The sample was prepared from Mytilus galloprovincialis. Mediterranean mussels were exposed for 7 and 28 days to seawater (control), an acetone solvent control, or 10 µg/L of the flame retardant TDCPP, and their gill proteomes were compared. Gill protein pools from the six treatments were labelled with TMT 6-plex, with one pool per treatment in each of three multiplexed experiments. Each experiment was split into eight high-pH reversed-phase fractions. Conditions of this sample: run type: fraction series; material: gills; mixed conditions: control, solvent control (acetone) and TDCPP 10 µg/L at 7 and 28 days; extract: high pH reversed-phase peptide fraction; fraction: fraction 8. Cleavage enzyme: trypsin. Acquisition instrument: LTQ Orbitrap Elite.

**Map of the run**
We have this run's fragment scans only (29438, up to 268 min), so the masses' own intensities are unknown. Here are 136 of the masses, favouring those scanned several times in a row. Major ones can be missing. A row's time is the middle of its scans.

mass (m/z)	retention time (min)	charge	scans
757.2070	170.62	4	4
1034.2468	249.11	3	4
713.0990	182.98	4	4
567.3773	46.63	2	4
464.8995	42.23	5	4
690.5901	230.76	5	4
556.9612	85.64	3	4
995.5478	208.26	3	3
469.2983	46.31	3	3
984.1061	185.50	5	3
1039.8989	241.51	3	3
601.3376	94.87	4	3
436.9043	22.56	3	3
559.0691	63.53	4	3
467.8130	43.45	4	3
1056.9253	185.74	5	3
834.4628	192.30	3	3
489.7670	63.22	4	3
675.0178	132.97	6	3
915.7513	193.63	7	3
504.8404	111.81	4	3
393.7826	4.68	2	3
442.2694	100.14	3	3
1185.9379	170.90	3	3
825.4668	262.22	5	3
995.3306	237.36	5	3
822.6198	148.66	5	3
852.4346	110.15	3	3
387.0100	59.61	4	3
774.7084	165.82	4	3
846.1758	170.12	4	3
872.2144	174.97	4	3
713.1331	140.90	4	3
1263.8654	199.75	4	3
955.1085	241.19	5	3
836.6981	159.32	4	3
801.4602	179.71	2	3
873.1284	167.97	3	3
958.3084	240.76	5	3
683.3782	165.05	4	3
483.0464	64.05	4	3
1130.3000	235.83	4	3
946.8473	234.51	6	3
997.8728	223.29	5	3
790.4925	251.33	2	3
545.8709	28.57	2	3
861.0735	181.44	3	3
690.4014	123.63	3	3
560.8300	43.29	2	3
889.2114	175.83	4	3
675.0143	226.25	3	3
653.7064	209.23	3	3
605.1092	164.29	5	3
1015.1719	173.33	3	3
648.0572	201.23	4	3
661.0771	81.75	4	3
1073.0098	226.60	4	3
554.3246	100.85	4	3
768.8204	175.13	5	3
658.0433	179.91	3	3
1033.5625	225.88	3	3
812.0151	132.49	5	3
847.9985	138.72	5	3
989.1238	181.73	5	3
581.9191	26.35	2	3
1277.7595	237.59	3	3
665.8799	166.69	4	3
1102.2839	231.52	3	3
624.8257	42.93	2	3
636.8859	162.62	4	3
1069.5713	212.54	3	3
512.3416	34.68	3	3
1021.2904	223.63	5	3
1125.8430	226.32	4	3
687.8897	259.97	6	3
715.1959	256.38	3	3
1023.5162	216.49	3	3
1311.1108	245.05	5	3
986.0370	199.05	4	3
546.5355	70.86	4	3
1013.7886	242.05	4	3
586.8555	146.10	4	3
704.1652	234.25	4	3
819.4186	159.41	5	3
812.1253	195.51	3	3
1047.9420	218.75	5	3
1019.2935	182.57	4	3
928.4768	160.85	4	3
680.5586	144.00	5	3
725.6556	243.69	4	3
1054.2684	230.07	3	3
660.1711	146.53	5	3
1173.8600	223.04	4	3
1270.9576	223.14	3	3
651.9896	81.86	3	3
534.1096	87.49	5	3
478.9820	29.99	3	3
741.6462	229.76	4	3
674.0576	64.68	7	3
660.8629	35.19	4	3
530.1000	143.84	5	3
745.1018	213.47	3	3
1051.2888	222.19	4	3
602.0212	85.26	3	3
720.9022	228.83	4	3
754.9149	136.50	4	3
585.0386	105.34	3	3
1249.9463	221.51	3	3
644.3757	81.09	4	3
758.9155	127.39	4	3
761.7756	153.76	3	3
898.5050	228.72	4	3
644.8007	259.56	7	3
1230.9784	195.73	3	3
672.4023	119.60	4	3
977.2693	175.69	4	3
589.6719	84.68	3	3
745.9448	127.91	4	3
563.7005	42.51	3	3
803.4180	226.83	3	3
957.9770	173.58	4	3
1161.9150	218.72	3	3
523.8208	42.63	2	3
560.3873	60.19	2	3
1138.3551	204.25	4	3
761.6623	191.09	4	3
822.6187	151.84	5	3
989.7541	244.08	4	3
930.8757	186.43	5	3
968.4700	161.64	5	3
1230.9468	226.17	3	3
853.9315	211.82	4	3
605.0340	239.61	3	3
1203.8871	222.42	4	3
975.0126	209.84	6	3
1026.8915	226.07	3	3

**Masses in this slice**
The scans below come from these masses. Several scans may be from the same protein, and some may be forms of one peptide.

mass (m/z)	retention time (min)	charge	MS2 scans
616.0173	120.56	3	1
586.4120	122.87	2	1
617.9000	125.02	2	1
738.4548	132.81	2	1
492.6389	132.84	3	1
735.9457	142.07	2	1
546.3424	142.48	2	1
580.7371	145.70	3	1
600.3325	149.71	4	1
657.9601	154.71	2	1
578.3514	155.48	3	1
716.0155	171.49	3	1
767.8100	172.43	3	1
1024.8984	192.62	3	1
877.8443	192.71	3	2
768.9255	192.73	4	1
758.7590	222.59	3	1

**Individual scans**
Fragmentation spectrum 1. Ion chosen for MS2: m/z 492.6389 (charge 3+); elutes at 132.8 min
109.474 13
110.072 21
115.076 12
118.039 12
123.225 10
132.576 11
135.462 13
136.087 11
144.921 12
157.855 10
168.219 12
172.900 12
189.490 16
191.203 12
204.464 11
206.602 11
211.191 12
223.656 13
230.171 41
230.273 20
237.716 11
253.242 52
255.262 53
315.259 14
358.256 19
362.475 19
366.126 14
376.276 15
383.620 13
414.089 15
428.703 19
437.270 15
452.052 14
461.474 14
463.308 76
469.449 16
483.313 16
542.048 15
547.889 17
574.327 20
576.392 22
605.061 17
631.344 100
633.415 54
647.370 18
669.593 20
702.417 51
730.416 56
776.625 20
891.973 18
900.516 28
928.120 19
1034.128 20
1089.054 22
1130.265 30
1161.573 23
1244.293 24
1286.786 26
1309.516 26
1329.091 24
Best candidate: [TMT6plex]-LAC[Carbamidomethyl]GVIGISK[TMT6plex]
Posterior probability: 0.99
Alternative assignments: none close
Source protein: superoxide dismutase (MGAL_10B067307, A0A8B6HN15)
Interpreted peaks: y1 = 376.276, y2 = 463.308, y3 = 576.392, y4 = 633.415, b3 = 574.327, b4 = 631.344, b5 = 730.416, b7 = 900.516, a1 = 315.259, a5 = 702.417, intact tag = 230.171

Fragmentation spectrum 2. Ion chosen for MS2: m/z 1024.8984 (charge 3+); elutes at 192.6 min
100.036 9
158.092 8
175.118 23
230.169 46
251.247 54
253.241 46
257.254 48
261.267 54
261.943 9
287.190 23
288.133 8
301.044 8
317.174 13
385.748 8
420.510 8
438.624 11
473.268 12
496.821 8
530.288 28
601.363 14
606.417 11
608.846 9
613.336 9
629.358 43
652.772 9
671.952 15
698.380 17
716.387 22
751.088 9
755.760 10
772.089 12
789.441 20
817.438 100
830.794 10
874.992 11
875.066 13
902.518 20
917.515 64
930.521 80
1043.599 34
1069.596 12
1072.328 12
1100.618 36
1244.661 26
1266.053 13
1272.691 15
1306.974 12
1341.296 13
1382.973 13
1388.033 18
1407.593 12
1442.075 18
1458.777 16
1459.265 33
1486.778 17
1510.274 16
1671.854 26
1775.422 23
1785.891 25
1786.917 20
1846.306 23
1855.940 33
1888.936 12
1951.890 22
Best candidate: [TMT6plex]-GWGVSTIIGVAGGGQEISTRPFQLVTGR
Posterior probability: 0.90
Alternative assignments: none close
Source protein: S-(hydroxymethyl)glutathione dehydrogenase (MGAL_10B056466, A0A8B6GYI0)
Interpreted peaks: y1 = 175.118, y8 = 917.515, b1 = 287.190, b2 = 473.268, b3 = 530.288, b4 = 629.358, b5 = 716.387, b6 = 817.438, b7 = 930.521, b8 = 1043.599, b9 = 1100.618, y1-NH3 = 158.092, y11-NH3 = 1244.661, b5-H2O = 698.380, a4 = 601.363, a6 = 789.441, intact tag = 230.169

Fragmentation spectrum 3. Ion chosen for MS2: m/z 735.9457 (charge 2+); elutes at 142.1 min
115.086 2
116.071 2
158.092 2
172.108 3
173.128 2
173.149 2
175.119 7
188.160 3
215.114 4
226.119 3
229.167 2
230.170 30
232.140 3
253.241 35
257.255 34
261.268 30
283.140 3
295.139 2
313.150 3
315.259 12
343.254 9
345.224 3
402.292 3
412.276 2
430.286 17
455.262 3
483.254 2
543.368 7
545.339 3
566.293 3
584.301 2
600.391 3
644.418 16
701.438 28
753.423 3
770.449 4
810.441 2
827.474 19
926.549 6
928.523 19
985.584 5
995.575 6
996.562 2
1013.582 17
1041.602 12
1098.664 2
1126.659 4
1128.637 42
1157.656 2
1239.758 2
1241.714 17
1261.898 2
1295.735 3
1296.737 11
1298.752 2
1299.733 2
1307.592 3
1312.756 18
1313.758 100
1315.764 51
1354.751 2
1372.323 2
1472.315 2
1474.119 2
Best candidate: [TMT6plex]-LSLTGPQSIIGR
Posterior probability: 0.99
Alternative assignments: none close
Source protein: superoxide dismutase (MGAL_10B067307, A0A8B6HN15)
Interpreted peaks: y1 = 175.119, y2 = 232.140, y3 = 345.224, y5 = 545.339, y7 = 770.449, y8 = 827.474, y9 = 928.523, y10 = 1041.602, y11 = 1128.637, b1 = 343.254, b2 = 430.286, b3 = 543.368, b4 = 644.418, b5 = 701.438, b7 = 926.549, b8 = 1013.582, b9 = 1126.659, b10 = 1239.758, y1-NH3 = 158.092, y2-NH3 = 215.114, y7-NH3 = 753.423, y8-NH3 = 810.441, b2-H2O = 412.276, b8-H2O = 995.575, b8-NH3 = 996.562, a1 = 315.259, a2 = 402.292, a8 = 985.584, a9 = 1098.664, int(GPQ) = 283.140, int(PQS-H2O) = 295.139, int(PQS) = 313.150, intact tag = 230.170

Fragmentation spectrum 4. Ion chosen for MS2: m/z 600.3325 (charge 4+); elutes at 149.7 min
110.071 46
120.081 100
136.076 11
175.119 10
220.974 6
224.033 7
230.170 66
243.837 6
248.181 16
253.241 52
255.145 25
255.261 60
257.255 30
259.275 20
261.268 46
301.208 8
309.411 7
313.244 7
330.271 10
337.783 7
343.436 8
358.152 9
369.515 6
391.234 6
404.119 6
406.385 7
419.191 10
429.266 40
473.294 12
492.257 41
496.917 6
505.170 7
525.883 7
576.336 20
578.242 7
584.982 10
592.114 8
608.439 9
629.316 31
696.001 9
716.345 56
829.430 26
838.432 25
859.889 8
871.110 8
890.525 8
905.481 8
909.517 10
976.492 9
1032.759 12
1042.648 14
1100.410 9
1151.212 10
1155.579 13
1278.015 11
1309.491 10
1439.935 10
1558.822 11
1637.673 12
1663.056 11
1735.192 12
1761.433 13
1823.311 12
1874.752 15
Best candidate: [TMT6plex]-AQFFDK[TMT6plex]VQFLSHGYPR
Posterior probability: 0.99
Alternative assignments: none close
Source protein: NADH dehydrogenase [ubiquinone] 1 alpha subcomplex subunit 9, mitochondrial (MGAL_10B029615, A0A8B6DFM5)
Interpreted peaks: y1 = 175.119, y4 = 492.257, y5 = 629.316, y6 = 716.345, y7 = 829.430, y8 = 976.492, b1 = 301.208, b2 = 429.266, b3 = 576.336, b5 = 838.432, y2-NH3 = 255.145, int(HGY) = 358.152, imm. H = 110.071, imm. F = 120.081, imm. Y = 136.076, intact tag = 230.170

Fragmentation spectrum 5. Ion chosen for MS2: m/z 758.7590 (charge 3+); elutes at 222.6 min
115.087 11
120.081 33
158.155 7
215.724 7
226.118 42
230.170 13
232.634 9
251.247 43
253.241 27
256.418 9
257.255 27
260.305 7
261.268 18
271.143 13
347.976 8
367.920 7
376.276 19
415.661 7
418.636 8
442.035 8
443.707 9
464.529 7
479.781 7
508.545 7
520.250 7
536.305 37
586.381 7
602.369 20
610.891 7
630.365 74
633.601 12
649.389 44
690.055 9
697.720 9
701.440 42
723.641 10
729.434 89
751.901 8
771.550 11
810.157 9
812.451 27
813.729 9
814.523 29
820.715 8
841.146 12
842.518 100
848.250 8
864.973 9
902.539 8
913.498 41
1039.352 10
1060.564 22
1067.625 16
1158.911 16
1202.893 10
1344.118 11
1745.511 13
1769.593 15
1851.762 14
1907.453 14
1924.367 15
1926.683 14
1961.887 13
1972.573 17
Best candidate: [TMT6plex]-LGTEVLPQFFTYLC[Carbamidomethyl]K[TMT6plex]
Posterior probability: 0.99
Alternative assignments: none close
Source protein: Prostaglandin-H2 D-isomerase / glutathione transferase (MGAL_10B026013, A0A8B6DV09)
Interpreted peaks: y1 = 376.276, y2 = 536.305, y3 = 649.389, y4 = 812.451, y5 = 913.498, y6 = 1060.564, b4 = 630.365, b5 = 729.434, b6 = 842.518, b8 = 1067.625, a4 = 602.369, a5 = 701.440, a6 = 814.523, int(PQ) = 226.118, imm. F = 120.081, intact tag = 230.170

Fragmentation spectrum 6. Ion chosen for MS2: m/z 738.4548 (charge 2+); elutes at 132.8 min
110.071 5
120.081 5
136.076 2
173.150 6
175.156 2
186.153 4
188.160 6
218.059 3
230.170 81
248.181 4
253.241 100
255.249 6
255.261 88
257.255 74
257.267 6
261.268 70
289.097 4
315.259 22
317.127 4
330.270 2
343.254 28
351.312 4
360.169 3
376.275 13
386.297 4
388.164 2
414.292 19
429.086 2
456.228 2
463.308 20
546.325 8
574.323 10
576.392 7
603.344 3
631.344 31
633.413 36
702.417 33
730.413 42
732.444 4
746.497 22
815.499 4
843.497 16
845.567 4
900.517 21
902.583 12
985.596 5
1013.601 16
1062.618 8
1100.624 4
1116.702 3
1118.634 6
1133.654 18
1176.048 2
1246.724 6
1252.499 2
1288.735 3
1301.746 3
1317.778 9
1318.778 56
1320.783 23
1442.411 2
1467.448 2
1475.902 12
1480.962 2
Same neutral mass as scan 1, in a different charge state and at about the same time. The peaks in common include scan 1's b3, b4, b5, b7, y1, y2, y3 and y4.
Best candidate: [TMT6plex]-LAC[Carbamidomethyl]GVIGISK[TMT6plex]
Posterior probability: 0.99
Alternative assignments: none close
Source protein: superoxide dismutase (MGAL_10B067307, A0A8B6HN15)
Interpreted peaks: y1 = 376.275, y2 = 463.308, y3 = 576.392, y4 = 633.413, y5 = 746.497, y6 = 845.567, y7 = 902.583, y8 = 1062.618, y9 = 1133.654, b1 = 343.254, b2 = 414.292, b3 = 574.323, b4 = 631.344, b5 = 730.413, b6 = 843.497, b7 = 900.517, b8 = 1013.601, b9 = 1100.624, a1 = 315.259, a2 = 386.297, a3 = 546.325, a5 = 702.417, a6 = 815.499, parent = 1475.902, int(AC[Carbamidomethyl]G) = 289.097, int(C[Carbamidomethyl]GV) = 317.127, int(AC[Carbamidomethyl]GV) = 388.164, intact tag = 230.170

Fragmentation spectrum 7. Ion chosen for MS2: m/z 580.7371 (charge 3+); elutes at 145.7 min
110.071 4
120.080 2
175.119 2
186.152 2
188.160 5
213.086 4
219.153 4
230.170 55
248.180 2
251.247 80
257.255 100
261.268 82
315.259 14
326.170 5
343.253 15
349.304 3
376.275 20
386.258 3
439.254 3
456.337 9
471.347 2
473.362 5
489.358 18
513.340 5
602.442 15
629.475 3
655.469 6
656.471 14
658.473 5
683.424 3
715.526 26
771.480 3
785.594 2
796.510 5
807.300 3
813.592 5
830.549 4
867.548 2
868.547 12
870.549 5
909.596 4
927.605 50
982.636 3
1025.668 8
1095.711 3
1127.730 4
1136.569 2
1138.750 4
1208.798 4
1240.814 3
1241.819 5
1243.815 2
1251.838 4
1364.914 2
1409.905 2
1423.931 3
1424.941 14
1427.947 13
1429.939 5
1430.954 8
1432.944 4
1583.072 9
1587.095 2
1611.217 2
Best candidate: [TMT6plex]-LLK[TMT6plex]PDILIK[TMT6plex]
Posterior probability: 0.99
Alternative assignments: none close
Source protein: Transglutaminase 1 (MGAL_10B017019, A0A8B6CJ09)
Interpreted peaks: y1 = 376.275, y2 = 489.358, y3 = 602.442, y4 = 715.526, y5 = 830.549, y6 = 927.605, b1 = 343.253, b2 = 456.337, b3 = 813.592, b5 = 1025.668, b5^2 = 513.340, b6 = 1138.750, b7 = 1251.838, b8 = 1364.914, y2-H2O = 471.347, y6-H2O = 909.596, a1 = 315.259, a3 = 785.594, int(PDI) = 326.170, int(PDIL) = 439.254, int(LK[TMT6plex]PD) = 683.424, intact tag = 230.170

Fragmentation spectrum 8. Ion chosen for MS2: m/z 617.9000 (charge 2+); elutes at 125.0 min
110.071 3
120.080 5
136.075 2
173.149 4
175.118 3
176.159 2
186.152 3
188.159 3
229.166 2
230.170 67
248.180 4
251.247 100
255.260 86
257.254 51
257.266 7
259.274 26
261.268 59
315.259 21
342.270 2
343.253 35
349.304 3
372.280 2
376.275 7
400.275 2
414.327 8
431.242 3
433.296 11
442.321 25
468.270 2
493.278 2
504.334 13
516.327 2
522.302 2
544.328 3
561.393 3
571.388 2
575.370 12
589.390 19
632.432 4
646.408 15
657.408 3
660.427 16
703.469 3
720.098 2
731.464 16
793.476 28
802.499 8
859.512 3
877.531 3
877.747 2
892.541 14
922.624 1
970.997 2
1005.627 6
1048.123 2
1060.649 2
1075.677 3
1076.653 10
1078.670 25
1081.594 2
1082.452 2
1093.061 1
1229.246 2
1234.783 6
Best candidate: [TMT6plex]-LVFAAAGK[TMT6plex]
Posterior probability: 0.99
Alternative assignments: none close
Source protein: Prostaglandin-H2 D-isomerase / glutathione transferase (MGAL_10B026013, A0A8B6DV09)
Interpreted peaks: y1 = 376.275, y2 = 433.296, y3 = 504.334, y4 = 575.370, y5 = 646.408, y6 = 793.476, y7 = 892.541, b1 = 343.253, b2 = 442.321, b3 = 589.390, b4 = 660.427, b5 = 731.464, b6 = 802.499, a1 = 315.259, a2 = 414.327, a3 = 561.393, a4 = 632.432, a5 = 703.469, parent = 1234.783, imm. F = 120.080, intact tag = 230.170

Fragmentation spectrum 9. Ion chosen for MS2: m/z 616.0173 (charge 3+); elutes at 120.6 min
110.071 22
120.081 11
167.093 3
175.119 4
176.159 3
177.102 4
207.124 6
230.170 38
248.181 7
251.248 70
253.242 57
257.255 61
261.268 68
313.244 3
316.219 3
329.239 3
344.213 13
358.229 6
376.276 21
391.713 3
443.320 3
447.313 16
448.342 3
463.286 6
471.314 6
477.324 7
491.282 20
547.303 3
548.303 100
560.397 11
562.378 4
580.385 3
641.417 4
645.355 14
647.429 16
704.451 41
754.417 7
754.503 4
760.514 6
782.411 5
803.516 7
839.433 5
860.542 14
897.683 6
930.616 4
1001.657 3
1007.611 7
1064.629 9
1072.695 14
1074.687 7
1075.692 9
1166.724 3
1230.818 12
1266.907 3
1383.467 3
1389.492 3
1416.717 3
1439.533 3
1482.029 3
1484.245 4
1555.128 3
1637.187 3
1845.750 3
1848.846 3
Best candidate: [TMT6plex]-NFGPHGFGVGSLAK[TMT6plex]
Posterior probability: 0.99
Alternative assignments: none close
Source protein: Cysteine and glycine-rich protein (MGAL_10B051568, A0A8B6HEV7)
Interpreted peaks: y1 = 376.276, y2 = 447.313, y3 = 560.397, y4 = 647.429, y5 = 704.451, y6 = 803.516, y7 = 860.542, y8 = 1007.611, y9 = 1064.629, b1 = 344.213, b2 = 491.282, b3 = 548.303, b4 = 645.355, b5 = 782.411, b5^2 = 391.713, b6 = 839.433, a1 = 316.219, a2 = 463.286, a5 = 754.417, imm. H = 110.071, imm. F = 120.081, intact tag = 230.170

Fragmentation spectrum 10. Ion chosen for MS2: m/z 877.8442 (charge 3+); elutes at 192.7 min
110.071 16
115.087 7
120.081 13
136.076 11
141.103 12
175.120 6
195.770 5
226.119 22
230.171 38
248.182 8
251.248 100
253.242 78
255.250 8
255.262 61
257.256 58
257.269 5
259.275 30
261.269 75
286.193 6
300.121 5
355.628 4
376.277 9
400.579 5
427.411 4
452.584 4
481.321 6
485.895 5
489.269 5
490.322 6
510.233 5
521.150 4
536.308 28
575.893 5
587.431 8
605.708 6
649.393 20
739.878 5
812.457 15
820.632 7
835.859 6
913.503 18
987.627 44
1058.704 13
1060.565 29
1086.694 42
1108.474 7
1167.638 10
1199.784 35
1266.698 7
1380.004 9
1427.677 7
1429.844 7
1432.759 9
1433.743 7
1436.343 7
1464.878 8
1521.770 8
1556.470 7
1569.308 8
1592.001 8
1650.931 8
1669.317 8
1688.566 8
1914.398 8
Against scan 5, the neutral mass is about 357.26 Da heavier. The peaks in common include that scan's y1, y2, y3, y4, y5 and y6. Moved by the same mass: that scan's b4 to 987.627 (b5 here), b5 to 1086.694 (b6 here), b6 to 1199.784 (b7 here).
Best candidate: [TMT6plex]-K[TMT6plex]LGTEVLPQFFTYLC[Carbamidomethyl]K[TMT6plex]
Posterior probability: 0.99
Alternative assignments: none close
Source protein: Prostaglandin-H2 D-isomerase / glutathione transferase (MGAL_10B026013, A0A8B6DV09)
Interpreted peaks: y1 = 376.277, y2 = 536.308, y3 = 649.393, y4 = 812.457, y5 = 913.503, y6 = 1060.565, y9 = 1432.759, b1 = 587.431, b5 = 987.627, b6 = 1086.694, b7 = 1199.784, a6 = 1058.704, imm. F = 120.081, imm. Y = 136.076, intact tag = 230.171

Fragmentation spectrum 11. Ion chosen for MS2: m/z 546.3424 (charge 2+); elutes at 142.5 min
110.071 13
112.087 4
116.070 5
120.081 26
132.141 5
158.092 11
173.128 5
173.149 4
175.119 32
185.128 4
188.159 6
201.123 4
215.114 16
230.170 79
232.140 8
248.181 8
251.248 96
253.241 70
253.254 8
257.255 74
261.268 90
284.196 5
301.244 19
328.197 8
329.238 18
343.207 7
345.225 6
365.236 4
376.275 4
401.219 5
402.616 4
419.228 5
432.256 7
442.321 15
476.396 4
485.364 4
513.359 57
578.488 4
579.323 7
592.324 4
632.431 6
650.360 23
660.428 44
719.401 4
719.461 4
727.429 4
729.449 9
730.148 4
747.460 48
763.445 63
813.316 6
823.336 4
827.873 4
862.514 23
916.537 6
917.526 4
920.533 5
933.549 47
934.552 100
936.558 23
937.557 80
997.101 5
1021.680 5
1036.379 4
Best candidate: [TMT6plex]-VLAFSLGR
Posterior probability: 0.99
Alternative assignments: none close
Source protein: Cytochrome P450, family 2, subfamily J (MGAL_10B006431, A0A8B6BHW6)
Interpreted peaks: y1 = 175.119, y2 = 232.140, y3 = 345.225, y4 = 432.256, y5 = 579.323, y6 = 650.360, y7 = 763.445, b1 = 329.238, b2 = 442.321, b3 = 513.359, b4 = 660.428, b5 = 747.460, y1-NH3 = 158.092, y2-NH3 = 215.114, y3-NH3 = 328.197, b5-H2O = 729.449, a1 = 301.244, a3 = 485.364, a4 = 632.431, a5 = 719.461, int(LAFS) = 419.228, imm. R-NH3 = 112.087, imm. F = 120.081, intact tag = 230.170

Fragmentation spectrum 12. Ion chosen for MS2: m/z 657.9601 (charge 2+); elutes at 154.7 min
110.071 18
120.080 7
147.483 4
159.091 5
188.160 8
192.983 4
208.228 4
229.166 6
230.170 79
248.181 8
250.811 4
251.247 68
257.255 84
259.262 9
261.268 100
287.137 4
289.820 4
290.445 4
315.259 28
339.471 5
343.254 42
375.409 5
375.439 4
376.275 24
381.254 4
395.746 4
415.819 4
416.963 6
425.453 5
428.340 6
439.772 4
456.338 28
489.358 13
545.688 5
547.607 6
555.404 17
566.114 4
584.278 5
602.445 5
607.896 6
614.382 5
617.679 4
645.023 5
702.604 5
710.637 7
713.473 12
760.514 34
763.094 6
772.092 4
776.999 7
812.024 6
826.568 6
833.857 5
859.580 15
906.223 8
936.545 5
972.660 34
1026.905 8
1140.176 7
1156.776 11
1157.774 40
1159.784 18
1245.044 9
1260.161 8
Best candidate: [TMT6plex]-IIVTGILK[TMT6plex]
Posterior probability: 0.70
Alternative assignments: none close
Source protein: Uncharacterized protein (MGAL_10B057427, A0A8B6E959), if the peptide is right
Interpreted peaks: y1 = 376.275, y2 = 489.358, y3 = 602.445, y5 = 760.514, y6 = 859.580, y7 = 972.660, b1 = 343.254, b2 = 456.338, b3 = 555.404, b5 = 713.473, b6 = 826.568, a1 = 315.259, a2 = 428.340, intact tag = 230.170

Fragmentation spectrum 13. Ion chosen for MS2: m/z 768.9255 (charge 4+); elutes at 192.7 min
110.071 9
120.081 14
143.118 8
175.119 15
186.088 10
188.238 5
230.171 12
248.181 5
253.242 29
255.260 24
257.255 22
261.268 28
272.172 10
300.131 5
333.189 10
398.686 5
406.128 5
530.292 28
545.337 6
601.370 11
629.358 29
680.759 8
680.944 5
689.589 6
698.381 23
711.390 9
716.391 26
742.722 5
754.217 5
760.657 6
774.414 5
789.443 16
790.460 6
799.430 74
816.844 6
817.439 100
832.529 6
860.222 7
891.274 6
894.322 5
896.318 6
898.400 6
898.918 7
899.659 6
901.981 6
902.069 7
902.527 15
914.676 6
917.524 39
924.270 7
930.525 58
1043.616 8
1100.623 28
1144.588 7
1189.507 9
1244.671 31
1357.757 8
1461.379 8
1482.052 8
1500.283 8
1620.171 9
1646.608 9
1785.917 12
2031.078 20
Same neutral mass as scan 2, at another charge and at about the same time. Shared peaks include that scan's b4, b5, b6, b7, b8, b9, y1 and y8.
Best candidate: [TMT6plex]-GWGVSTIIGVAGGGQEISTRPFQLVTGR
Posterior probability: 0.90
Alternative assignments: none close
Source protein: S-(hydroxymethyl)glutathione dehydrogenase (MGAL_10B056466, A0A8B6GYI0)
Interpreted peaks: y1 = 175.119, y3 = 333.189, y5 = 545.337, y8 = 917.524, y17^2 = 901.981, b3 = 530.292, b4 = 629.358, b5 = 716.391, b6 = 817.439, b7 = 930.525, b8 = 1043.616, b9 = 1100.623, y11-NH3 = 1244.671, y12-NH3 = 1357.757, y17-NH3 = 1785.917, b5-H2O = 698.381, b6-H2O = 799.430, a4 = 601.370, a6 = 789.443, a7 = 902.527, int(GQ) = 186.088, int(GGGQ) = 300.131, imm. F = 120.081, intact tag = 230.171

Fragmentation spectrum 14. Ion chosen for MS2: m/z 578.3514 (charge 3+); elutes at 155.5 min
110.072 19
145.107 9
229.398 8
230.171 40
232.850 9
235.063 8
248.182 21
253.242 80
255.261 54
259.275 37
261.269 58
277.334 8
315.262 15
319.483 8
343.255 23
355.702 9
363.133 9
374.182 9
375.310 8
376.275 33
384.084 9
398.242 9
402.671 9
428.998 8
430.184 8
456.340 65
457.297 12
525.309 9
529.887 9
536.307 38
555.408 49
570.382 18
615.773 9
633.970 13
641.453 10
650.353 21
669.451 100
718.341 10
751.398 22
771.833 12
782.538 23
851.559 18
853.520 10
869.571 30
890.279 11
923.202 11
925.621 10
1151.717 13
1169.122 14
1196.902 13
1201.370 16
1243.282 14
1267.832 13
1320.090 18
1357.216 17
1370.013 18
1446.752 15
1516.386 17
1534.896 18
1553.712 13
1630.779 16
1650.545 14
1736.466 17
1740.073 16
Best candidate: [TMT6plex]-ILVLGGVTTNC[Carbamidomethyl]K[TMT6plex]
Posterior probability: 0.99
Alternative assignments: none close
Source protein: Ankyrin repeat protein (MGAL_10B033061, A0A8B6ERH3)
Interpreted peaks: y1 = 376.275, y2 = 536.307, y3 = 650.353, y4 = 751.398, b1 = 343.255, b2 = 456.340, b3 = 555.408, b6 = 782.538, a1 = 315.262, intact tag = 230.171

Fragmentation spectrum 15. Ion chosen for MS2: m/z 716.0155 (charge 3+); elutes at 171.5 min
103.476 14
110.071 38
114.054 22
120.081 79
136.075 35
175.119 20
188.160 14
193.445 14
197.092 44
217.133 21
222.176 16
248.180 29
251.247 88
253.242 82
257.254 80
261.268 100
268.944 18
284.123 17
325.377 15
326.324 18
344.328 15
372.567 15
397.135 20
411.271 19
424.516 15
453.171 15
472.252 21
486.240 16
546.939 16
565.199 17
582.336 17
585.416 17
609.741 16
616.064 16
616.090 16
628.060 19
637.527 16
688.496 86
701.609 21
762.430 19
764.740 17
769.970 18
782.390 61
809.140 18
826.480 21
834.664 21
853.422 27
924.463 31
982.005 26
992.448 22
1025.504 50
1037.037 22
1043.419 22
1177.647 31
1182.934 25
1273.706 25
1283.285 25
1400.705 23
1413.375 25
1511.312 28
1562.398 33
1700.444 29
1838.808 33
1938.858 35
Best candidate: [Acetyl]-ATSFSNPFNLTAAGELGNHR
Posterior probability: 0.90
Alternative assignments: none close
Source protein: Cilia- and flagella-associated protein 77 (MGAL_10B044027, A0A8B6F8W6)
Interpreted peaks: y1 = 175.119, y7 = 782.390, y8 = 853.422, y9 = 924.463, y10 = 1025.504, b1 = 114.054, b2-H2O = 197.092, b3-H2O = 284.123, int(PFNL) = 472.252, imm. H = 110.071, imm. F = 120.081

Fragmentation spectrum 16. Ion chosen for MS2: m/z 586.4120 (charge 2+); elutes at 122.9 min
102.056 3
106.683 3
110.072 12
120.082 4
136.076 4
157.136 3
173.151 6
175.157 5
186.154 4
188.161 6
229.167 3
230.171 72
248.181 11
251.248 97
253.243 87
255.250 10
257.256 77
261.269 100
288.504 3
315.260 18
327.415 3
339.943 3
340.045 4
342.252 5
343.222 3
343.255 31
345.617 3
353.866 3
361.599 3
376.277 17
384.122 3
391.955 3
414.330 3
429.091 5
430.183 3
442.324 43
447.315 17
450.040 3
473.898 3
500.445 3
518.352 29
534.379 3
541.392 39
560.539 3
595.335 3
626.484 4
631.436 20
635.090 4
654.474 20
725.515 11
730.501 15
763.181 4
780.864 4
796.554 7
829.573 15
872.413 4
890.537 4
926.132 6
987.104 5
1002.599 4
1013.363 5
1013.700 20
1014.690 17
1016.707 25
Best candidate: [TMT6plex]-LVVIAAK[TMT6plex]
Posterior probability: 0.98
Alternative assignments: none close
Source protein: RRM domain-containing protein (MGAL_10B037516, A0A8B6ER87)
Interpreted peaks: y1 = 376.277, y2 = 447.315, y3 = 518.352, y4 = 631.436, y5 = 730.501, y6 = 829.573, b1 = 343.255, b2 = 442.324, b3 = 541.392, b4 = 654.474, b5 = 725.515, b6 = 796.554, a1 = 315.260, a2 = 414.330, a4 = 626.484, intact tag = 230.171

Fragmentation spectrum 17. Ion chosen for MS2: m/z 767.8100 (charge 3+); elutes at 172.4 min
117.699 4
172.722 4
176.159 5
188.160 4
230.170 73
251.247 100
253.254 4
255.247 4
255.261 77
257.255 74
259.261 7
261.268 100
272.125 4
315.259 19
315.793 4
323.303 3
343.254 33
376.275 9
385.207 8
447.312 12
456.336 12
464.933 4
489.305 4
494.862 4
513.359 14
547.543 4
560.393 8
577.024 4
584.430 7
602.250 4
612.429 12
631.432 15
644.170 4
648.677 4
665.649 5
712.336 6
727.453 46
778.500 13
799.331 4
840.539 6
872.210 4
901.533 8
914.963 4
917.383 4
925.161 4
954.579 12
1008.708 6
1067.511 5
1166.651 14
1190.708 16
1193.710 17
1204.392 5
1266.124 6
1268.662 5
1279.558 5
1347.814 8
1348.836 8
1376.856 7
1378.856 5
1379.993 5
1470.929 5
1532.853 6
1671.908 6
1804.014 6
Best candidate: [TMT6plex]-IIGVDINPDK[TMT6plex]FAIAK[TMT6plex]
Posterior probability: 0.99
Alternative assignments: none close
Source protein: S-(hydroxymethyl)glutathione dehydrogenase (MGAL_10B056466, A0A8B6GYI0)
Interpreted peaks: y1 = 376.275, y2 = 447.312, y3 = 560.393, y4 = 631.432, y5 = 778.500, b1 = 343.254, b2 = 456.336, b3 = 513.359, b4 = 612.429, b5 = 727.453, b6 = 840.539, b7 = 954.579, b9 = 1166.651, a1 = 315.259, a4 = 584.430, int(GVD) = 272.125, int(IGVD) = 385.207, int(PDK[TMT6plex]FAI) = 901.533, intact tag = 230.170

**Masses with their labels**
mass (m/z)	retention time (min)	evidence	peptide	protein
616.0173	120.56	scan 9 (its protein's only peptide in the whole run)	[TMT6plex]-NFGPHGFGVGSLAK[TMT6plex]	Cysteine and glycine-rich protein (A0A8B6HEV7) (rests on one peptide)
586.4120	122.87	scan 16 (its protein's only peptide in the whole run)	[TMT6plex]-LVVIAAK[TMT6plex]	RRM domain-containing protein (A0A8B6ER87) (rests on one peptide)
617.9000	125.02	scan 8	[TMT6plex]-LVFAAAGK[TMT6plex]	Prostaglandin-H2 D-isomerase / glutathione transferase (A0A8B6DV09)
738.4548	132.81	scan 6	[TMT6plex]-LAC[Carbamidomethyl]GVIGISK[TMT6plex]	superoxide dismutase (A0A8B6HN15)
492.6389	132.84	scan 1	[TMT6plex]-LAC[Carbamidomethyl]GVIGISK[TMT6plex]	superoxide dismutase (A0A8B6HN15)
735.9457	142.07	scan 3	[TMT6plex]-LSLTGPQSIIGR	superoxide dismutase (A0A8B6HN15)
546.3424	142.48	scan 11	[TMT6plex]-VLAFSLGR	Cytochrome P450, family 2, subfamily J (A0A8B6BHW6)
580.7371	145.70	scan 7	[TMT6plex]-LLK[TMT6plex]PDILIK[TMT6plex]	Transglutaminase 1 (A0A8B6CJ09)
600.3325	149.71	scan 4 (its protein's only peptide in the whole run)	[TMT6plex]-AQFFDK[TMT6plex]VQFLSHGYPR	NADH dehydrogenase [ubiquinone] 1 alpha subcomplex subunit 9, mitochondrial (A0A8B6DFM5) (rests on one peptide)
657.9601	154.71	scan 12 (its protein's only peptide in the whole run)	[TMT6plex]-IIVTGILK[TMT6plex] (uncertain)	Uncharacterized protein (A0A8B6E959), if the peptide is right (rests on one peptide)
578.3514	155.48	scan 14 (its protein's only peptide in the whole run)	[TMT6plex]-ILVLGGVTTNC[Carbamidomethyl]K[TMT6plex]	Ankyrin repeat protein (A0A8B6ERH3) (rests on one peptide)
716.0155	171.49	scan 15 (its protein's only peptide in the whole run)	[Acetyl]-ATSFSNPFNLTAAGELGNHR	Cilia- and flagella-associated protein 77 (A0A8B6F8W6) (rests on one peptide)
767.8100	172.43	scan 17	[TMT6plex]-IIGVDINPDK[TMT6plex]FAIAK[TMT6plex]	S-(hydroxymethyl)glutathione dehydrogenase (A0A8B6GYI0)
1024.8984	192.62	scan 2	[TMT6plex]-GWGVSTIIGVAGGGQEISTRPFQLVTGR	S-(hydroxymethyl)glutathione dehydrogenase (A0A8B6GYI0)
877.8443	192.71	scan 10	[TMT6plex]-K[TMT6plex]LGTEVLPQFFTYLC[Carbamidomethyl]K[TMT6plex]	Prostaglandin-H2 D-isomerase / glutathione transferase (A0A8B6DV09)
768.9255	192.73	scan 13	[TMT6plex]-GWGVSTIIGVAGGGQEISTRPFQLVTGR	S-(hydroxymethyl)glutathione dehydrogenase (A0A8B6GYI0)
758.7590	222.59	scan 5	[TMT6plex]-LGTEVLPQFFTYLC[Carbamidomethyl]K[TMT6plex]	Prostaglandin-H2 D-isomerase / glutathione transferase (A0A8B6DV09)

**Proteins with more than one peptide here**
- Scans 1, 3 and 6: 2 peptides of superoxide dismutase (MGAL_10B067307, A0A8B6HN15). These scans cover residues 129-140 and 169-178 of its 179 residues.
- Scans 2, 13 and 17: 2 peptides of S-(hydroxymethyl)glutathione dehydrogenase (MGAL_10B056466, A0A8B6GYI0). These scans cover residues 227-241 and 294-321 of its 384 residues.
- Scans 5, 8 and 10: 3 peptides of Prostaglandin-H2 D-isomerase / glutathione transferase (MGAL_10B026013, A0A8B6DV09). These scans cover residues 21-28 and 122-137 of its 208 residues.